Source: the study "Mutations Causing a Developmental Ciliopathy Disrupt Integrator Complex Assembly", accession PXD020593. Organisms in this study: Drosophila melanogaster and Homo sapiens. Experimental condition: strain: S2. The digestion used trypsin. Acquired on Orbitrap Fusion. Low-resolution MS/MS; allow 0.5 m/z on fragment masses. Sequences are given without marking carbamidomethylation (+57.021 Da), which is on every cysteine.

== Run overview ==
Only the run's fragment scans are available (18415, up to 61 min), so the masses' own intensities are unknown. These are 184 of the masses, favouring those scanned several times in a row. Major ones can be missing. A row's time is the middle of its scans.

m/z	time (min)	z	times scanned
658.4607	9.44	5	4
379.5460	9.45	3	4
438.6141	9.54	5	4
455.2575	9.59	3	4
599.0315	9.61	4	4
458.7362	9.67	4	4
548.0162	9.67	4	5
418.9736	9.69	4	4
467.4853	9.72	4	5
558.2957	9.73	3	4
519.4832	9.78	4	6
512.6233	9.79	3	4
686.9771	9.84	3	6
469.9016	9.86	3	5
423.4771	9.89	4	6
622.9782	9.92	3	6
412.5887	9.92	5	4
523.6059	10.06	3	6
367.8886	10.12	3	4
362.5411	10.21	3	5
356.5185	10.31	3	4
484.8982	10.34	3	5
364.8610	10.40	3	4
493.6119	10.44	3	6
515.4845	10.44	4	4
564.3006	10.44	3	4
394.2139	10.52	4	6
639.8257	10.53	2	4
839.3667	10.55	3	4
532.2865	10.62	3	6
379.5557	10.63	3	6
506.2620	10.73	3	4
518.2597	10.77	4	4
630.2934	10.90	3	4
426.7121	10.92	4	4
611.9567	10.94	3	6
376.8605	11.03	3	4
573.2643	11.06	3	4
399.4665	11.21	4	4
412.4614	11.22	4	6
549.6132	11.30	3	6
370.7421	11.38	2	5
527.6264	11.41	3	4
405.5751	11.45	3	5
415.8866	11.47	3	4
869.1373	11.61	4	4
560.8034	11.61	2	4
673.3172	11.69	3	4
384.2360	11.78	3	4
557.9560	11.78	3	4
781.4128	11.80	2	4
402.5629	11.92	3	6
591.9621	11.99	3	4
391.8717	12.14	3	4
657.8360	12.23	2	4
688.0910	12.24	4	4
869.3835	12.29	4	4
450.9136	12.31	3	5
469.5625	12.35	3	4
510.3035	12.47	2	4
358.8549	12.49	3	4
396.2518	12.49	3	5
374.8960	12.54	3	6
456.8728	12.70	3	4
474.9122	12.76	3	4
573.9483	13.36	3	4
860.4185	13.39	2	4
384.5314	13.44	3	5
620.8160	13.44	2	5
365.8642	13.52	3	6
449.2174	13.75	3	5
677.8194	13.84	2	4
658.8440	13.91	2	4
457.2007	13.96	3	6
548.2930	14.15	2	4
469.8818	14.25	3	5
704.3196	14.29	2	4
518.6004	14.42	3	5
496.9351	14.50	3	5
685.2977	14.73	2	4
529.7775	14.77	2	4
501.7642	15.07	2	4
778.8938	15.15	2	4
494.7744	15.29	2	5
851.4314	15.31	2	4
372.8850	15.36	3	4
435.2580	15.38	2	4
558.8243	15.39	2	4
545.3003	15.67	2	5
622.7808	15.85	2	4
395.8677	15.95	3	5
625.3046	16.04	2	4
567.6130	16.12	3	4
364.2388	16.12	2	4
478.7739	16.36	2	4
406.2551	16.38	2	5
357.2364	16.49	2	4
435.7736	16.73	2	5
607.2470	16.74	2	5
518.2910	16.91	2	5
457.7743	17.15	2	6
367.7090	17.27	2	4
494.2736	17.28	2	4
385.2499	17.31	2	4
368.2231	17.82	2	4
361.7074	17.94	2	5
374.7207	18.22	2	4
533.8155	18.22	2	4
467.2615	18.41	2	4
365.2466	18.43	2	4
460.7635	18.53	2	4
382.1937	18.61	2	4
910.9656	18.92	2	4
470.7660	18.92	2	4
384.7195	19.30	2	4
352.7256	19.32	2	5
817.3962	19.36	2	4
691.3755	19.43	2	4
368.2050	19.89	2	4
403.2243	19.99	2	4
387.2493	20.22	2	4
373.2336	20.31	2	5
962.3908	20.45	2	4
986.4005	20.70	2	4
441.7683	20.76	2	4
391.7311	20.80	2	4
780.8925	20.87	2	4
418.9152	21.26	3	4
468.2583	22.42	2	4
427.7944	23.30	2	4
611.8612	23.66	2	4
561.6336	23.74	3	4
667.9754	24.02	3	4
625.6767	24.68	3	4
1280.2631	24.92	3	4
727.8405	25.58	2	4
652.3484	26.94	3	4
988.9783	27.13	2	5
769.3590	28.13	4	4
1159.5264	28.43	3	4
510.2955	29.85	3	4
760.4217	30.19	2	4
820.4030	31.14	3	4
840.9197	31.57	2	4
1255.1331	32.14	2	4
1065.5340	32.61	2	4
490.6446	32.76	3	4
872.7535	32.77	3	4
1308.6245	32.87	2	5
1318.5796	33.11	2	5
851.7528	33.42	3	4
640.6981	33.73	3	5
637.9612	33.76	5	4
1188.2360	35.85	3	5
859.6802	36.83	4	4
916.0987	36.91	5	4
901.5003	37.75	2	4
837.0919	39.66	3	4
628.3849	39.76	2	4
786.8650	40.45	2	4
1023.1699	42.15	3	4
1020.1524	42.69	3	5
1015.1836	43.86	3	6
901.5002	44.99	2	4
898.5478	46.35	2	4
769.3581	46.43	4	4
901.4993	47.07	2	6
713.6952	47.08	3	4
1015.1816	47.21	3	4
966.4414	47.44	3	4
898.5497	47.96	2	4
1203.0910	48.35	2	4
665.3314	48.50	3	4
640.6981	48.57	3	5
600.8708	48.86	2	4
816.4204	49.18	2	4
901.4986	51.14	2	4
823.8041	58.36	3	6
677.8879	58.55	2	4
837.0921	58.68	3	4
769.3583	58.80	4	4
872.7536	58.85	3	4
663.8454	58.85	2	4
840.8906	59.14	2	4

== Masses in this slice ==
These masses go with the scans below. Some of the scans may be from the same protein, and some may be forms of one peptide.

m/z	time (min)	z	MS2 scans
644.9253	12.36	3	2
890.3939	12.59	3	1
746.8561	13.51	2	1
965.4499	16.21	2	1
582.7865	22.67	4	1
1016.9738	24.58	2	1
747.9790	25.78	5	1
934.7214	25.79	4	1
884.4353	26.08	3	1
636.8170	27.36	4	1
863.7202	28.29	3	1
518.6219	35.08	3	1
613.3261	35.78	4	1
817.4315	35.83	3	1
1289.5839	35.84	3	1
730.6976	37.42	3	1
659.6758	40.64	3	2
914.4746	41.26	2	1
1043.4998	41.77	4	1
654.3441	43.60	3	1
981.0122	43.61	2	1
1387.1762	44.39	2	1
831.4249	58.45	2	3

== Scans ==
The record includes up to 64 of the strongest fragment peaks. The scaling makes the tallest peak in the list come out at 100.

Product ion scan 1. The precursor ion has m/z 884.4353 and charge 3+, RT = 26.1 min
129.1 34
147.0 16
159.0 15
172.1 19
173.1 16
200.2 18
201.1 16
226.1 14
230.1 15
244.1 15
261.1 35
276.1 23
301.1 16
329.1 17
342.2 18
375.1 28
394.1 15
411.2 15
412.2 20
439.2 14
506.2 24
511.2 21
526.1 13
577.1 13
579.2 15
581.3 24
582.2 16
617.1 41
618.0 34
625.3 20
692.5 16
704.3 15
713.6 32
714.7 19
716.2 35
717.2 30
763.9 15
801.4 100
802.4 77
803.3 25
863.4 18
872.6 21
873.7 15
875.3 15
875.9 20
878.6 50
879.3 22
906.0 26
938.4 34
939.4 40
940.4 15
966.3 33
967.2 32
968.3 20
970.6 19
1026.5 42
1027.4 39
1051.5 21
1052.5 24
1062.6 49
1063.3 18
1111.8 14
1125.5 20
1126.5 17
Candidate: QATQVALEALTAAAQDNSSSDEKFR [fairly confident, 90%]
Peaks accounted for:
y4 579.2
y12^2 692.5
y17^2 906.0
y20^2 1062.6
b2 200.2
b3 301.1
y9-H2O 1051.5
y9-NH3 1052.5
b4-H2O 411.2
b4-NH3 412.2
b5-NH3 511.2
b6-H2O 581.3
a2 172.1
y18^2 or b20-H2O^2 970.6
precursor-H2O^3 878.6

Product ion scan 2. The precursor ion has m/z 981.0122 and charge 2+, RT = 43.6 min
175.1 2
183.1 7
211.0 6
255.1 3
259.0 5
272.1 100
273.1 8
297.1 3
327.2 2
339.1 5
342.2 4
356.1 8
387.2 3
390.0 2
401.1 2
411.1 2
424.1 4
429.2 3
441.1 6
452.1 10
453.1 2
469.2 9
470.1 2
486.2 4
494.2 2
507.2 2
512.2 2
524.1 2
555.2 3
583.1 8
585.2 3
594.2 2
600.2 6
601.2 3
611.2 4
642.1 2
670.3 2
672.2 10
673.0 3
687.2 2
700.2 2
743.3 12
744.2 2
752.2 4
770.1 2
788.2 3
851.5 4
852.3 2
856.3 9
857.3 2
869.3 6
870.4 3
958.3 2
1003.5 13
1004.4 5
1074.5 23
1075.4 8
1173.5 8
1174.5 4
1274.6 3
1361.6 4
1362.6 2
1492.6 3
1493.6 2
Candidate: SGNPIMSTVAFLASVVDPR [confident, 99%]
Peaks accounted for:
y1 175.1
y2 272.1
y3 387.2
y4 486.2
y5 585.2
y6 672.2
y7 743.3
y8 856.3
y9 1003.5
y10 1074.5
y11 1173.5
y12 1274.6
y13 1361.6
y14 1492.6
b3 259.0
b4 356.1
b5 469.2
b6 600.2
b7 687.2
b8 788.2
b10 958.3
y2-NH3 255.1
b4-NH3 339.1
b5-NH3 452.1
b6-NH3 583.1
b7-NH3 670.3
b9-H2O 869.3
a5 441.1
b5-NH3 M+1 453.1
b5 M+1 470.1
b6 M+1 601.2
y7 M+1 744.2
y8 M+1 857.3
y9 M+1 1004.4
y10 M+1 1075.4
y11 M+1 1174.5
y13 M+1 1362.6
y14 M+1 1493.6

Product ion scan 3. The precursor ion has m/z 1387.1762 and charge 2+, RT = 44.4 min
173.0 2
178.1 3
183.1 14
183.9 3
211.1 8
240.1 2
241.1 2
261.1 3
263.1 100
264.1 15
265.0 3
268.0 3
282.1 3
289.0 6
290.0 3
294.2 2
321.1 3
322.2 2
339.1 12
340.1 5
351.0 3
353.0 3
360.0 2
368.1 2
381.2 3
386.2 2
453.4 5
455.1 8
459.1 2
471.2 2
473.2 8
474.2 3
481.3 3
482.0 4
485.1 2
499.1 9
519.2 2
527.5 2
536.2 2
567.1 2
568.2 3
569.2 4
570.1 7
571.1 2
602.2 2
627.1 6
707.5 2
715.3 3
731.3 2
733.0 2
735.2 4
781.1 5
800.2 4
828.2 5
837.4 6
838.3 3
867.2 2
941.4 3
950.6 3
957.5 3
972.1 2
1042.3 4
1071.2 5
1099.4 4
Candidate: LPIEDPYLEDDGGFLGPLACQPIPF [fairly confident, 90%]
Peaks accounted for:
y2 263.1
y4 473.2
y10 1099.4
b2 211.1
b5 568.2
b8 941.4
y4-H2O 455.1
a2 183.1
a7 800.2
y4 M+1 474.2

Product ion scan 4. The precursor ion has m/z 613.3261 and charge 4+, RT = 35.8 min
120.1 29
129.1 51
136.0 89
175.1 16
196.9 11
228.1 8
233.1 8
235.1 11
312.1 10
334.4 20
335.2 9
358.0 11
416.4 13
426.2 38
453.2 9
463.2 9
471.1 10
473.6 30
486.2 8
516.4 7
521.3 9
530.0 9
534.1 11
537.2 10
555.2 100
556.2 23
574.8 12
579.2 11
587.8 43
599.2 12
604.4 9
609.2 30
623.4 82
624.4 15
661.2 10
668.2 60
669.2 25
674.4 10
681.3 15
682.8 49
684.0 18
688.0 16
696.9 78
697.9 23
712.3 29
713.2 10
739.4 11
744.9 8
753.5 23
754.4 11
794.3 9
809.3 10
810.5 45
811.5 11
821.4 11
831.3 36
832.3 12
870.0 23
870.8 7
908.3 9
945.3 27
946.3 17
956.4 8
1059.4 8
Candidate: KLEDLLPHLDAFINYLENHR [confident, 99%]
Peaks accounted for:
y1 175.1
y2 312.1
y3 426.2
y4 555.2
y5 668.2
y6 831.3
y7 945.3
y13^2 821.4
y14^2 870.0
b4 486.2
b5 599.2
b6 712.3
b7 809.3
b9 1059.4
b10^2 587.8
b11^2 623.4
b12^2 696.9
b13^2 753.5
b14^2 810.5
y4-H2O 537.2
b8^2 or y7^2 473.6
imm. F 120.1
imm. Y 136.0
y4 M+1 556.2
y5 M+1 669.2
b6 M+1 713.2
y6 M+1 832.3
y7 M+1 946.3

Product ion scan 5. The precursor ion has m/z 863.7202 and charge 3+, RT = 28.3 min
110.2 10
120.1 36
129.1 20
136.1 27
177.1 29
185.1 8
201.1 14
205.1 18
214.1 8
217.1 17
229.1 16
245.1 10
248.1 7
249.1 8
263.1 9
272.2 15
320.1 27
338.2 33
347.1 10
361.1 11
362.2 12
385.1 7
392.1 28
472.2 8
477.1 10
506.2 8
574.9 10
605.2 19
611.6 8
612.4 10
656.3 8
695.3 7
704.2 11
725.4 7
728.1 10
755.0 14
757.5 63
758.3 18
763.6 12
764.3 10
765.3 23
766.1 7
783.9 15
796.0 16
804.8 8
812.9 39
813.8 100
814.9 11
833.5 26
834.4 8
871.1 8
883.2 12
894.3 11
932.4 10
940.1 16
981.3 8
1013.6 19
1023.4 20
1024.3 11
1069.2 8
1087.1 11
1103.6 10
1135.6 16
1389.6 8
Candidate: GFDPFM[Oxidation]NVVLDDTVEECKDNTK [confident, 99%]
Peaks accounted for:
y2 248.1
y3 362.2
y4 477.1
y5 605.2
y6 765.3
y7 894.3
y10^2 612.4
y14^2 833.5
y15^2 883.2
y16^2 940.1
y17^2 1013.6
y18^2 1087.1
y19^2 1135.6
y19^3 757.5
b2 205.1
b3 320.1
b13-H2O^2 725.4
a2 177.1
y13^2 or b14^2 783.9
y8 or b9 1023.4
imm. F 120.1
y6 M+1 766.1

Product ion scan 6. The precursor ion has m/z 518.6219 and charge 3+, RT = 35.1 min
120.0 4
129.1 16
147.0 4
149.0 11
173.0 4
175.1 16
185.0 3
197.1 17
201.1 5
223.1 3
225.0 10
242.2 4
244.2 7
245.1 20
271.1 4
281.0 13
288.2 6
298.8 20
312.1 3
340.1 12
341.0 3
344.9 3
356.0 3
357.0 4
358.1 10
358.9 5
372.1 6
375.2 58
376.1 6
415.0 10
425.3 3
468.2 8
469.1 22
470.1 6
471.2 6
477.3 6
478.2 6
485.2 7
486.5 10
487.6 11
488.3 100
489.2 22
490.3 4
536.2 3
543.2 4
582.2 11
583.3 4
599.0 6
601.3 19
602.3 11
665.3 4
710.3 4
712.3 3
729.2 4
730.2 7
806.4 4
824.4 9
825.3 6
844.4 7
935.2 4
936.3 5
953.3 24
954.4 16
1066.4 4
Candidate: [Gln->pyro-Glu]-QLDELKNELLSLR [confident, 99%]
Peaks accounted for:
y1 175.1
y2 288.2
y3 375.2
y4 488.3
y4^2 245.1
y5 601.3
y7 844.4
y8^2 486.5
y9^2 543.2
y11^2 665.3
b2 225.0
b3 340.1
b4 469.1
b5 582.2
b6 710.3
b7 824.4
b8 953.3
b8^2 477.3
b9 1066.4
y2-NH3 271.1
y3-NH3 358.1
b7-H2O 806.4
b8-H2O^2 468.2
a2 197.1
a3 312.1
y3 M+1 376.1
y4 M+1 489.2
b7 M+1 825.3
b8 M+1 954.4

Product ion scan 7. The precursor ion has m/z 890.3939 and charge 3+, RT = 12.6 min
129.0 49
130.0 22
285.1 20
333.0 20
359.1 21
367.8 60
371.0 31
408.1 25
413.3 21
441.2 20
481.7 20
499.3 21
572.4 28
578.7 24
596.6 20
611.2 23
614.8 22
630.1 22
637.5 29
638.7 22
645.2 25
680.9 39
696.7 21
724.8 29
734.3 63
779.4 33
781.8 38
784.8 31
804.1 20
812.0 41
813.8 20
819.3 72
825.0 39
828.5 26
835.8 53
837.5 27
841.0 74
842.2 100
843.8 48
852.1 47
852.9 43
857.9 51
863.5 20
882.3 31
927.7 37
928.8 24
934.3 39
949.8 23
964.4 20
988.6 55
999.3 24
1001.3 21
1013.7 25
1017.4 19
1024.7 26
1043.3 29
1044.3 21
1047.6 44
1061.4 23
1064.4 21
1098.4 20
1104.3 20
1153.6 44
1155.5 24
Candidate: unknown

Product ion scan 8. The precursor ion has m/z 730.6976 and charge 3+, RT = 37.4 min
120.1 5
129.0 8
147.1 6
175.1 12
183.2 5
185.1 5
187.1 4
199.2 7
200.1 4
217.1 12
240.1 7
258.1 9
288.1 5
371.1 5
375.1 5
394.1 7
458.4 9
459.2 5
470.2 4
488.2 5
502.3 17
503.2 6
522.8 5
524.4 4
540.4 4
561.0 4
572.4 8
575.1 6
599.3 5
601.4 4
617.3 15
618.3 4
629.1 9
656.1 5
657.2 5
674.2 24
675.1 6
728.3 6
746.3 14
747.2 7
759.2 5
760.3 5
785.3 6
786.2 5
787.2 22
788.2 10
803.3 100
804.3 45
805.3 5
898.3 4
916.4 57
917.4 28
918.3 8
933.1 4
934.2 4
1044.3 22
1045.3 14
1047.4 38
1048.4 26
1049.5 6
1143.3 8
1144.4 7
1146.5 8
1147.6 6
Candidate: LGECDVIEQVMIGEDTLLR [confident, 99%]
Peaks accounted for:
y1 175.1
y2 288.1
y4 502.3
y5 617.3
y6 746.3
y7 803.3
y8 916.4
y9 1047.4
y9^2 524.4
y10 1146.5
b5 575.1
b6 674.2
b7 787.2
b9 1044.3
b9^2 522.8
b10 1143.3
y5-H2O 599.3
y6-H2O 728.3
y7-H2O 785.3
b6-H2O 656.1
b8-H2O 898.3
y8^2 or b8^2 458.4
y4 M+1 503.2
y5 M+1 618.3
b6 M+1 675.1
y6 M+1 747.2
b7 M+1 788.2
y7 M+1 804.3
y8 M+1 917.4
b9 M+1 1045.3
y9 M+1 1048.4
b10 M+1 1144.4
y10 M+1 1147.6

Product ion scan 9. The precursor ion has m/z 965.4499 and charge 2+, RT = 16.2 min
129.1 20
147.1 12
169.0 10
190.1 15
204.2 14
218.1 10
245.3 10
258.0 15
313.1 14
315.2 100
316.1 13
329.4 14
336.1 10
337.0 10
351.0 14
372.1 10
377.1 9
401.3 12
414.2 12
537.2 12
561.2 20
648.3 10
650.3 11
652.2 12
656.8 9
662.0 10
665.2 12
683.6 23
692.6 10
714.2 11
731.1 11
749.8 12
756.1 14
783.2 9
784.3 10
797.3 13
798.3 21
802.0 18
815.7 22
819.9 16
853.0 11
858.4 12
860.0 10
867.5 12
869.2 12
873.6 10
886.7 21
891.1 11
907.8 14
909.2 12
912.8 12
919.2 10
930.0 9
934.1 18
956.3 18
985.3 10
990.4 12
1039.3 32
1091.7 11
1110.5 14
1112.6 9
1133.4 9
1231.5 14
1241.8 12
Candidate: [Acetyl]-M[Oxidation]EQNSTAAGNANPATVPAK [confident, 99%]
Peaks accounted for:
y1 147.1
y2 218.1
y3 315.2
y4 414.2
y7 683.6
y8 797.3
y11 1039.3
y12 1110.5
b1 190.1
b4 561.2
b5 648.3
b8 891.1
b11 1133.4
y1-H2O 129.1
b6-H2O 731.1
precursor-H2O^2 956.3

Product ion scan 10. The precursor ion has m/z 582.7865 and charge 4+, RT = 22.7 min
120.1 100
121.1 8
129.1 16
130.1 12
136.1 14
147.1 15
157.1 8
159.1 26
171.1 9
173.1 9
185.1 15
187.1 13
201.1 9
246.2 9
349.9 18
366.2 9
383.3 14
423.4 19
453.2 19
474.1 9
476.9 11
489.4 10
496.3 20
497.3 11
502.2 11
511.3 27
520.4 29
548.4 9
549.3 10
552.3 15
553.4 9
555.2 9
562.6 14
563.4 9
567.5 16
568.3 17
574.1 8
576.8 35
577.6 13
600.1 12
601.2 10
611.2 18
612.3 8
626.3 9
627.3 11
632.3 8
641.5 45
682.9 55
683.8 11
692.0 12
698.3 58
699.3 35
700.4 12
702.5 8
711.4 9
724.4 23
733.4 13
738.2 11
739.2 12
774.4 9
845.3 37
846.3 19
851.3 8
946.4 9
Candidate: DANYHHLTSLETTFSDLHVK [confident, 99%]
Peaks accounted for:
y1 147.1
y2 246.2
y3 383.3
y4 496.3
y5 611.2
y6 698.3
y7 845.3
y8 946.4
b6 738.2
b7 851.3
b8^2 476.9
b9^2 520.4
b11^2 641.5
b12^2 692.0
b12-H2O^2 682.9
b13-H2O^2 733.4
b10^2 or y15^3 576.8
imm. F 120.1
imm. Y 136.1
y5 M+1 612.3
y7 M+1 846.3

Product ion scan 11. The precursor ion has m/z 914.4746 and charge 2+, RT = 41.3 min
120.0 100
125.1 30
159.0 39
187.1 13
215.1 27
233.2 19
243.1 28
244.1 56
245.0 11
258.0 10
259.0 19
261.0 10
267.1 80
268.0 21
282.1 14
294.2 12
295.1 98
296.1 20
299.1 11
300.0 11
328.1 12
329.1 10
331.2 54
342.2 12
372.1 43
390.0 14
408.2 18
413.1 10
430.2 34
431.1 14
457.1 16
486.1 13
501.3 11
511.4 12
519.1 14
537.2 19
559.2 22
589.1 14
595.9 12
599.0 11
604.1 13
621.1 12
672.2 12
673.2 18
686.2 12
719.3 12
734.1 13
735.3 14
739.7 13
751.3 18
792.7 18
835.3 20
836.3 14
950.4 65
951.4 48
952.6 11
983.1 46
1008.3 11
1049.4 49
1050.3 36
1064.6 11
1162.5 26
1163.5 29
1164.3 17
Candidate: FFLEELVDYIEVSPK [confident, 99%]
Peaks accounted for:
y2 244.1
y3 331.2
y4 430.2
y5 559.2
y6 672.2
y7 835.3
y8 950.4
y9 1049.4
y10 1162.5
b2 295.1
b3 408.2
b4 537.2
b4-H2O 519.1
a2 267.1
a6 751.3
y4 M+1 431.1
y7 M+1 836.3
y8 M+1 951.4
y9 M+1 1050.3

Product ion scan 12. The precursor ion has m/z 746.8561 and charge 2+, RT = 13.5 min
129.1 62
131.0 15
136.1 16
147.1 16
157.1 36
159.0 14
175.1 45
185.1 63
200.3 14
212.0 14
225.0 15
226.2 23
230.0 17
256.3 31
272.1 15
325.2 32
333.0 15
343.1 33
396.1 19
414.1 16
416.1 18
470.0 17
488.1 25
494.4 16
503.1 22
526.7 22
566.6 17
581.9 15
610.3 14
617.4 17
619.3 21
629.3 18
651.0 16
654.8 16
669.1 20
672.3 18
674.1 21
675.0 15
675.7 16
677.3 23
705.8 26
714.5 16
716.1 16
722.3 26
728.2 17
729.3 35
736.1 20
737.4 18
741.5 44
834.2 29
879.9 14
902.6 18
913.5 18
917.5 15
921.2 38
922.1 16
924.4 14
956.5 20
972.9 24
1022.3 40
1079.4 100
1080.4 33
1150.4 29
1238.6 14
Candidate: LAASAGTSCEEQIR [confident, 99%]
Peaks accounted for:
y1 175.1
y3 416.1
y5 674.1
y6 834.2
y7 921.2
y8 1022.3
y9 1079.4
y10 1150.4
y11^2 619.3
y12^2 654.8
b2 185.1
b3 256.3
b4 343.1
b5 414.1
b5-H2O 396.1
a2 157.1
y7 M+1 922.1
y9 M+1 1080.4

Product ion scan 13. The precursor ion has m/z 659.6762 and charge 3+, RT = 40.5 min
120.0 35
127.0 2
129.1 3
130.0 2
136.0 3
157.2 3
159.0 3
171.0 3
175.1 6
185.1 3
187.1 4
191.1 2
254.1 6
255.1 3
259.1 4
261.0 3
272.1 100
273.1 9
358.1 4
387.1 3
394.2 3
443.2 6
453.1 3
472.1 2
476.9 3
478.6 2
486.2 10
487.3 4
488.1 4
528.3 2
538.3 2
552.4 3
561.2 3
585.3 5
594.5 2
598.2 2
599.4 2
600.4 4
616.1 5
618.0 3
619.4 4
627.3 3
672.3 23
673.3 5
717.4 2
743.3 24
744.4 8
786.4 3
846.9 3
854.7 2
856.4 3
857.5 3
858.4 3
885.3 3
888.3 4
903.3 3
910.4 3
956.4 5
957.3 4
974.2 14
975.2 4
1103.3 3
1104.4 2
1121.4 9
Relative to scan 2, this peptide measures about 16.00 Da heavier. The peaks in common include scan 2's y1, y2, y3, y4, y5, y6, y7 and y8. Moved by the same mass: scan 2's b6 to 616.1, b10 to 974.2.
Candidate: SGNPIM[Oxidation]STVAFLASVVDPR [confident, 99%]
Peaks accounted for:
y1 175.1
y2 272.1
y3 387.1
y4 486.2
y5 585.3
y6 672.3
y7 743.3
y8 856.4
b3 259.1
b6 616.1
b9 903.3
b10 974.2
b11 1121.4
b2-H2O 127.0
b6-H2O 598.2
imm. F 120.0
y4 M+1 487.3
y6 M+1 673.3
y7 M+1 744.4
b10 M+1 975.2

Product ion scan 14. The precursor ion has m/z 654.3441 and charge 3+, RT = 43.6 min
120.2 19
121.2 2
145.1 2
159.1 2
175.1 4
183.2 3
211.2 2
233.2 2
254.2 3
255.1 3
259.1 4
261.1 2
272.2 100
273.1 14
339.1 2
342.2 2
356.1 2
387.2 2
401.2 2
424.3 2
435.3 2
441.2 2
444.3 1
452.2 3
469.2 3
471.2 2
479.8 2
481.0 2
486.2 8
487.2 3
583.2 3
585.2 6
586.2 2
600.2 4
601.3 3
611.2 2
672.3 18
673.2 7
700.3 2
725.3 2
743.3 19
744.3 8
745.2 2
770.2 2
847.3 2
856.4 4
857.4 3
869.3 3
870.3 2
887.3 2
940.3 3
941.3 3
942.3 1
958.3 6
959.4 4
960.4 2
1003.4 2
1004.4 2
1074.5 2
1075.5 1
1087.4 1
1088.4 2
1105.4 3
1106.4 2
Same neutral mass as scan 2, at another charge and at about the same time. Recurring here: scan 2's y2, y4, y5, y6, y7, y8, y9 and y10.
Candidate: SGNPIMSTVAFLASVVDPR [confident, 99%]
Peaks accounted for:
y1 175.1
y2 272.2
y4 486.2
y5 585.2
y6 672.3
y7 743.3
y8 856.4
y9 1003.4
y10 1074.5
b2 145.1
b3 259.1
b4 356.1
b6 600.2
b10 958.3
b10^2 479.8
b11 1105.4
y2-NH3 255.1
b5-NH3 452.2
b6-NH3 583.2
b9-H2O 869.3
b9-H2O^2 435.3
imm. F 120.2
y4 M+1 487.2
y5 M+1 586.2
y6 M+1 673.2
y7 M+1 744.3
y8 M+1 857.4
b10 M+1 959.4
y9 M+1 1004.4
y10 M+1 1075.5
b11 M+1 1106.4

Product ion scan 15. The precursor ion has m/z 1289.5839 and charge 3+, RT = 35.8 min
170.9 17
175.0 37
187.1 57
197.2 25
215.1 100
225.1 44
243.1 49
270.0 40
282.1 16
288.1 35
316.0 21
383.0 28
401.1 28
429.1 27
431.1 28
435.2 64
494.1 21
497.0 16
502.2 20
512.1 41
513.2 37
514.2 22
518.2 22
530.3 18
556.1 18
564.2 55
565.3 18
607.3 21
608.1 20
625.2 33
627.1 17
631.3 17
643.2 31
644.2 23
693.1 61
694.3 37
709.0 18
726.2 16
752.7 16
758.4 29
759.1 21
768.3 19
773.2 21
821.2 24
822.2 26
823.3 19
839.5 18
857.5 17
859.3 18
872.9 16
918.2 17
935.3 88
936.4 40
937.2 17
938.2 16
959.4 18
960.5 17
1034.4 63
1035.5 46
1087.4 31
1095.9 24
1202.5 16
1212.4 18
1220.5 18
Candidate: ELGETLTDEELREMIDEADLDNDGEVNQEEFLR [confident, 99%]
Peaks accounted for:
y1 175.0
y2 288.1
y3 435.2
y4 564.2
y5 693.1
y6 821.2
y7 935.3
y8 1034.4
y10 1220.5
y14^2 839.5
b2 243.1
b4 429.1
b5 530.3
b6 643.2
b8 859.3
b13^2 758.4
b19^2 1095.9
y2-H2O 270.0
b3-H2O 282.1
b6-H2O 625.2
b7-H2O 726.2
b11-H2O 1212.4
a2 215.1
a4 401.1
y10-H2O or a11 1202.5
y4 M+1 565.3
y7 M+1 936.4
y8 M+1 1035.5

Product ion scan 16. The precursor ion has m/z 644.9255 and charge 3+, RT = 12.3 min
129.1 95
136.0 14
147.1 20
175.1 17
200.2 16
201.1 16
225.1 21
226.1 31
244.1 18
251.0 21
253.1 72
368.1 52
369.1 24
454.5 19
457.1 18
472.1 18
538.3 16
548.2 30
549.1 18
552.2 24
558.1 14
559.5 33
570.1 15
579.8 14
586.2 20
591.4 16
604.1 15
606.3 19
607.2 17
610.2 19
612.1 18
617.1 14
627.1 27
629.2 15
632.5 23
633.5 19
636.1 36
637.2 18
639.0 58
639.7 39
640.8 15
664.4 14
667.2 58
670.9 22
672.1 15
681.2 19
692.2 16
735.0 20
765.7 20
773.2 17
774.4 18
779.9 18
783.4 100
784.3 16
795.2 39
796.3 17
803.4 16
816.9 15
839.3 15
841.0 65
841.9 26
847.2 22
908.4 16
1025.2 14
Candidate: DHDPQMDGELKDCCGR [confident, 99%]
Peaks accounted for:
y1 175.1
y4 552.2
y5 667.2
y6 795.2
y7 908.4
y9^2 548.2
y11^2 670.9
y12^2 735.0
y13^2 783.4
y14^2 841.0
b2 253.1
b3 368.1
b7 839.3
a2 225.1
precursor-H2O^3 639.0
y6 M+1 796.3

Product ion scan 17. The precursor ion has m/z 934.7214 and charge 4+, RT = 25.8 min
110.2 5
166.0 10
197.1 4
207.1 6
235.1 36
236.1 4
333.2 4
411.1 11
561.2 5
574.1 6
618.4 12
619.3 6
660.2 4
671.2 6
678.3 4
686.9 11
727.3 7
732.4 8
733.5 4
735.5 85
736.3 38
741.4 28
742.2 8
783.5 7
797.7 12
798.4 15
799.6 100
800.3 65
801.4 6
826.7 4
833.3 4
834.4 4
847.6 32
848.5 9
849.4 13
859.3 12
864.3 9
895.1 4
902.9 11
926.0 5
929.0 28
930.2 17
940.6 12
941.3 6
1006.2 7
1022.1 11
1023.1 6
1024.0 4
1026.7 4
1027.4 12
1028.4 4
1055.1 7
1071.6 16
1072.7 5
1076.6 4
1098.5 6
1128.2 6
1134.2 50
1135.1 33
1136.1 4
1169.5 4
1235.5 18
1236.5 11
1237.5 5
Candidate: RVEIVSDEEDATHIVYPVVDPHPDEYARPIFK [fairly confident, 90%]
Peaks accounted for:
y10 1235.5
y10^2 618.4
y11^2 686.9
y12^2 735.5
y16^2 940.6
y17^2 1022.1
y18^2 1071.6
y19^2 1128.2
b7 799.6
b13^2 741.4
b15^2 847.6
b18^2 1027.4
b19^2 1076.6
b20^2 1134.2
b14^2 or y20^3 798.4
imm. H 110.2
y10 M+1 1236.5

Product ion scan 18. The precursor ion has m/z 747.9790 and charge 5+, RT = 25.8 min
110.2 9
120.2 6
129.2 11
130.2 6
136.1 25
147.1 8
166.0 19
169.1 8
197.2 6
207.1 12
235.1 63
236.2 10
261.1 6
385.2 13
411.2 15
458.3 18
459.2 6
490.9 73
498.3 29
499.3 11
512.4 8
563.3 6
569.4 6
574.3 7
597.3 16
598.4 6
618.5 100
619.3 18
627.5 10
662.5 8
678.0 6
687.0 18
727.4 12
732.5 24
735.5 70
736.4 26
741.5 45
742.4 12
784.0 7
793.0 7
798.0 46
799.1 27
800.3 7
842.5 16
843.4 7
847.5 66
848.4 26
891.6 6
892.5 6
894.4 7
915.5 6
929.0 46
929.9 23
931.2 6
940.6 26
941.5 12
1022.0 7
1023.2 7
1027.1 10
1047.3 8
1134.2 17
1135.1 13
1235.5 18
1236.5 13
The same neutral mass as scan 17, at another charge and at about the same time. The peaks in common include that scan's b18^2, b20^2, y10, y10^2, y11^2, y12^2, y16^2 and y17^2.
Candidate: RVEIVSDEEDATHIVYPVVDPHPDEYARPIFK [confident, 99%]
Peaks accounted for:
y1 147.1
y7 894.4
y8^2 512.4
y10 1235.5
y10^2 618.5
y11^2 687.0
y12^2 735.5
y13^2 793.0
y14^2 842.5
y16^2 940.6
y16^3 627.5
y17^2 1022.0
y27^3 1047.3
b3 385.2
b4 498.3
b5 597.3
b13^2 741.5
b15^2 847.5
b16^2 929.0
b18^2 1027.1
b20^2 1134.2
b14^2 or y20^3 798.0
imm. H 110.2
imm. F 120.2
imm. Y 136.1
b4 M+1 499.3
b5 M+1 598.4
y10 M+1 1236.5

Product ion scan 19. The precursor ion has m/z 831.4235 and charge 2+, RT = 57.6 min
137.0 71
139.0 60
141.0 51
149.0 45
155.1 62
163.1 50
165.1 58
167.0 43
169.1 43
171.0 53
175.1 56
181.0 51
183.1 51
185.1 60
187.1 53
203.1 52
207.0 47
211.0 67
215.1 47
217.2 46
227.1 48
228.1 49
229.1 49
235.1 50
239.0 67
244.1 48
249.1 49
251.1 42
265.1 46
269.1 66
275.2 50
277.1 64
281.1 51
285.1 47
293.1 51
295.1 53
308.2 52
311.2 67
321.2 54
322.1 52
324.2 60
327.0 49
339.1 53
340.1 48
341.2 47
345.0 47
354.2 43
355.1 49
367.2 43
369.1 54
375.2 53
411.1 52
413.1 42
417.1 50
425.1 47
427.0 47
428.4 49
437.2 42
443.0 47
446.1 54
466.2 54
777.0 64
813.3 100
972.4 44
Candidate: not identified

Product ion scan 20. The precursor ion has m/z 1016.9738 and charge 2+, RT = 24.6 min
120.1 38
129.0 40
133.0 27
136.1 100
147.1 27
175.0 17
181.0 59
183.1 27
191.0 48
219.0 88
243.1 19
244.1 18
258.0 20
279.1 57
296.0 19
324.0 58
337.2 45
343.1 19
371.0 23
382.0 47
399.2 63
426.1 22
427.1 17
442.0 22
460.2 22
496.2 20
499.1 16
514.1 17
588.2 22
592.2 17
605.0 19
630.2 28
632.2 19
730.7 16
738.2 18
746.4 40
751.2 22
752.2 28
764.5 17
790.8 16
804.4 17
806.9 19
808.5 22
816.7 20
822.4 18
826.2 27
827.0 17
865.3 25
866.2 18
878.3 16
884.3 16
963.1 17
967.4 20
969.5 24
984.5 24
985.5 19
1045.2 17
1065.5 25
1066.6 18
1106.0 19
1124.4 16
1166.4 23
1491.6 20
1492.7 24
Candidate: AFYCPIDTSLNYQQANK [confident, 99%]
Peaks accounted for:
y1 147.1
y4 460.2
y5 588.2
y6 751.2
y7 865.3
y9 1065.5
y10 1166.4
y13 1491.6
y13^2 746.4
y14^2 826.2
b2 219.0
b3 382.0
b6 752.2
y1-H2O 129.0
y2-H2O 243.1
a2 191.0
a4 514.1
imm. F 120.1
imm. Y 136.1
y9 M+1 1066.6

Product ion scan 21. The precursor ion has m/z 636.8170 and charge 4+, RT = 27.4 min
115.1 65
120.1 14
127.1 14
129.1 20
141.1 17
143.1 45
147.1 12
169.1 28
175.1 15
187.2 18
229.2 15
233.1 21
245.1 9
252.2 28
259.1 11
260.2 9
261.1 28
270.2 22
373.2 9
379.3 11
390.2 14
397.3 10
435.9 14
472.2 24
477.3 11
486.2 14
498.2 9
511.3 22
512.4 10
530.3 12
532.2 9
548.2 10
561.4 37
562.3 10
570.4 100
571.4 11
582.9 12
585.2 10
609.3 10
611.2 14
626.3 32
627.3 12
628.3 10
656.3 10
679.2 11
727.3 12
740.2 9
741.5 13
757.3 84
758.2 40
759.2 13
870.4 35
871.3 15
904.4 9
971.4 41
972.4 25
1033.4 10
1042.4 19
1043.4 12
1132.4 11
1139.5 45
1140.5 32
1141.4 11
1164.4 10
Candidate: AAMEEFAAIKDEVPATIMDNHLK [confident, 99%]
Peaks accounted for:
y1 147.1
y3 397.3
y4 511.3
y5 626.3
y6 757.3
y7 870.4
y8 971.4
y8^2 486.2
y9 1042.4
y10 1139.5
y10^2 570.4
b2 143.1
b6 679.2
y6-NH3 740.2
a2 115.1
b5 or b10^2 532.2
imm. F 120.1
y5 M+1 627.3
y6 M+1 758.2
y7 M+1 871.3
y8 M+1 972.4
y9 M+1 1043.4
y10 M+1 1140.5

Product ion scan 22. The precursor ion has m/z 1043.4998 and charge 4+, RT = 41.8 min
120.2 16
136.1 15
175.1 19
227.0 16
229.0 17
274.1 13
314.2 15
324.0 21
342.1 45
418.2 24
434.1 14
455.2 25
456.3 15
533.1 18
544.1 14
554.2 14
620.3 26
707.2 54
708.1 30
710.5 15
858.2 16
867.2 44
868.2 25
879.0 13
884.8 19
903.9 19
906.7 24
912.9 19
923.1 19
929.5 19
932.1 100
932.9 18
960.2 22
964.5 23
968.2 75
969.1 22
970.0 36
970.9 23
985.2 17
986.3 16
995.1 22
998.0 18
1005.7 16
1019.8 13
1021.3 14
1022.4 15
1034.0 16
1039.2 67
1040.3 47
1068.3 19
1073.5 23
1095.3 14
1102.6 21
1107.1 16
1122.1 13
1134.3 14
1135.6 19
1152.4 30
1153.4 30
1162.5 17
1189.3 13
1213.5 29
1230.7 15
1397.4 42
Candidate: [Acetyl]-VSLLQEIDTEHEDMVHHAALDFYGLLLATCSSDGSVR [confident, 99%]
Peaks accounted for:
y1 175.1
y2 274.1
y4 418.2
y5 533.1
y6 620.3
y7 707.2
y8 867.2
y8^2 434.1
y9 968.2
y11 1152.4
b2 229.0
b3 342.1
b4 455.2
b16^2 960.2
b24^2 1397.4
b24^3 932.1
y10-H2O 1021.3
b3-H2O 324.0
a3 314.2
b21^2 or b32^3 1213.5
imm. F 120.2
imm. Y 136.1
y7 M+1 708.1
y8 M+1 868.2
y9 M+1 969.1

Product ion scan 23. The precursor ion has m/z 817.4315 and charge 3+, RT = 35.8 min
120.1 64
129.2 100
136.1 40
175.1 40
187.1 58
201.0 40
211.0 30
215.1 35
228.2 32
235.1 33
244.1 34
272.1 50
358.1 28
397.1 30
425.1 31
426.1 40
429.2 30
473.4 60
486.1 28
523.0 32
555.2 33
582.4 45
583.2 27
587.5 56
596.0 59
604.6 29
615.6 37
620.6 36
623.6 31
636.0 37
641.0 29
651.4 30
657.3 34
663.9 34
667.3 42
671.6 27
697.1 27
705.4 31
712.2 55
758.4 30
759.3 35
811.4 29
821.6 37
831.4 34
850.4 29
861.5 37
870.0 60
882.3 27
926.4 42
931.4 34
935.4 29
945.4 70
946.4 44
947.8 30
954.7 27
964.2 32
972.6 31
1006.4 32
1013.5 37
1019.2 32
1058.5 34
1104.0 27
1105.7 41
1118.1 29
The same neutral mass as scan 4, at another charge and at about the same time. Recurring here: scan 4's b12^2, y1, y3, y4, y6, y7, y13^2 and y14^2.
Candidate: KLEDLLPHLDAFINYLENHR [confident, 99%]
Peaks accounted for:
y1 175.1
y3 426.1
y4 555.2
y6 831.4
y7 945.4
y8 1058.5
y13^2 821.6
y14^2 870.0
y15^2 926.4
b4 486.1
b6 712.2
b11^2 623.6
b12^2 697.1
b17^2 1013.5
precursor-H2O^3 811.4
imm. F 120.1
imm. Y 136.1

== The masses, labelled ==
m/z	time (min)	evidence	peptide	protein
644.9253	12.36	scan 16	DHDPQMDGELKDCCGR	IntS9
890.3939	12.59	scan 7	unknown	-
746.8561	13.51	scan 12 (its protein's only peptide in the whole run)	LAASAGTSCEEQIR	Psi (rests on one peptide)
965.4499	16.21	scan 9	[Acetyl]-M[Oxidation]EQNSTAAGNANPATVPAK	RE19335p (Q8SXJ8)
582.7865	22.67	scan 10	DANYHHLTSLETTFSDLHVK	tacc
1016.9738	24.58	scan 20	AFYCPIDTSLNYQQANK	IntS9
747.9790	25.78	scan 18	RVEIVSDEEDATHIVYPVVDPHPDEYARPIFK	mor
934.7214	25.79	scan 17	RVEIVSDEEDATHIVYPVVDPHPDEYARPIFK	mor
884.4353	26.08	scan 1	QATQVALEALTAAAQDNSSSDEKFR	CCT2
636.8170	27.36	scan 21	AAMEEFAAIKDEVPATIMDNHLK	mor
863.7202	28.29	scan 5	GFDPFM[Oxidation]NVVLDDTVEECKDNTK	SNRPG
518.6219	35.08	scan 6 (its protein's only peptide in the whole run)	[Gln->pyro-Glu]-QLDELKNELLSLR	RpL35-RA (rests on one peptide)
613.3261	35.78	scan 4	KLEDLLPHLDAFINYLENHR	msl-3
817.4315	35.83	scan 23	KLEDLLPHLDAFINYLENHR	msl-3
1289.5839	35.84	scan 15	ELGETLTDEELREMIDEADLDNDGEVNQEEFLR	RE19335p (Q8SXJ8)
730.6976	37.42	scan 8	LGECDVIEQVMIGEDTLLR	CCT2
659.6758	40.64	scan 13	SGNPIM[Oxidation]STVAFLASVVDPR	mor
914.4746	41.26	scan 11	FFLEELVDYIEVSPK	IntS9
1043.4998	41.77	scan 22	[Acetyl]-VSLLQEIDTEHEDMVHHAALDFYGLLLATCSSDGSVR	Sec13
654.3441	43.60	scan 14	SGNPIMSTVAFLASVVDPR	mor
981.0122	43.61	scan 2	SGNPIMSTVAFLASVVDPR	mor
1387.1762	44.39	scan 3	LPIEDPYLEDDGGFLGPLACQPIPF	mor
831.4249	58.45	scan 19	unknown	-

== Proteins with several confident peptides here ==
- Scans 1 and 8: 2 peptides of T-complex protein 1 subunit beta (CCT2, Q9W392). These scans cover residues 132-156 and 343-361 of its 535 residues.
- Scans 2, 3, 13, 14, 17, 18 and 21: 4 peptides of Brahma associated protein 155 kDa (mor, Q9VF03). These scans cover residues 171-202, 696-720, 723-741 and 749-771 of its 1209 residues.
- Scans 9 and 15: 2 peptides of RE19335p (CG17493, Q8SXJ8). These scans cover residues 94-112 and 235-267 of its 275 residues.
- Scans 11, 16 and 20: 3 peptides of Integrator complex subunit 9 (IntS9, Q95TS5). These scans cover residues 60-75, 136-150 and 443-459 of its 654 residues.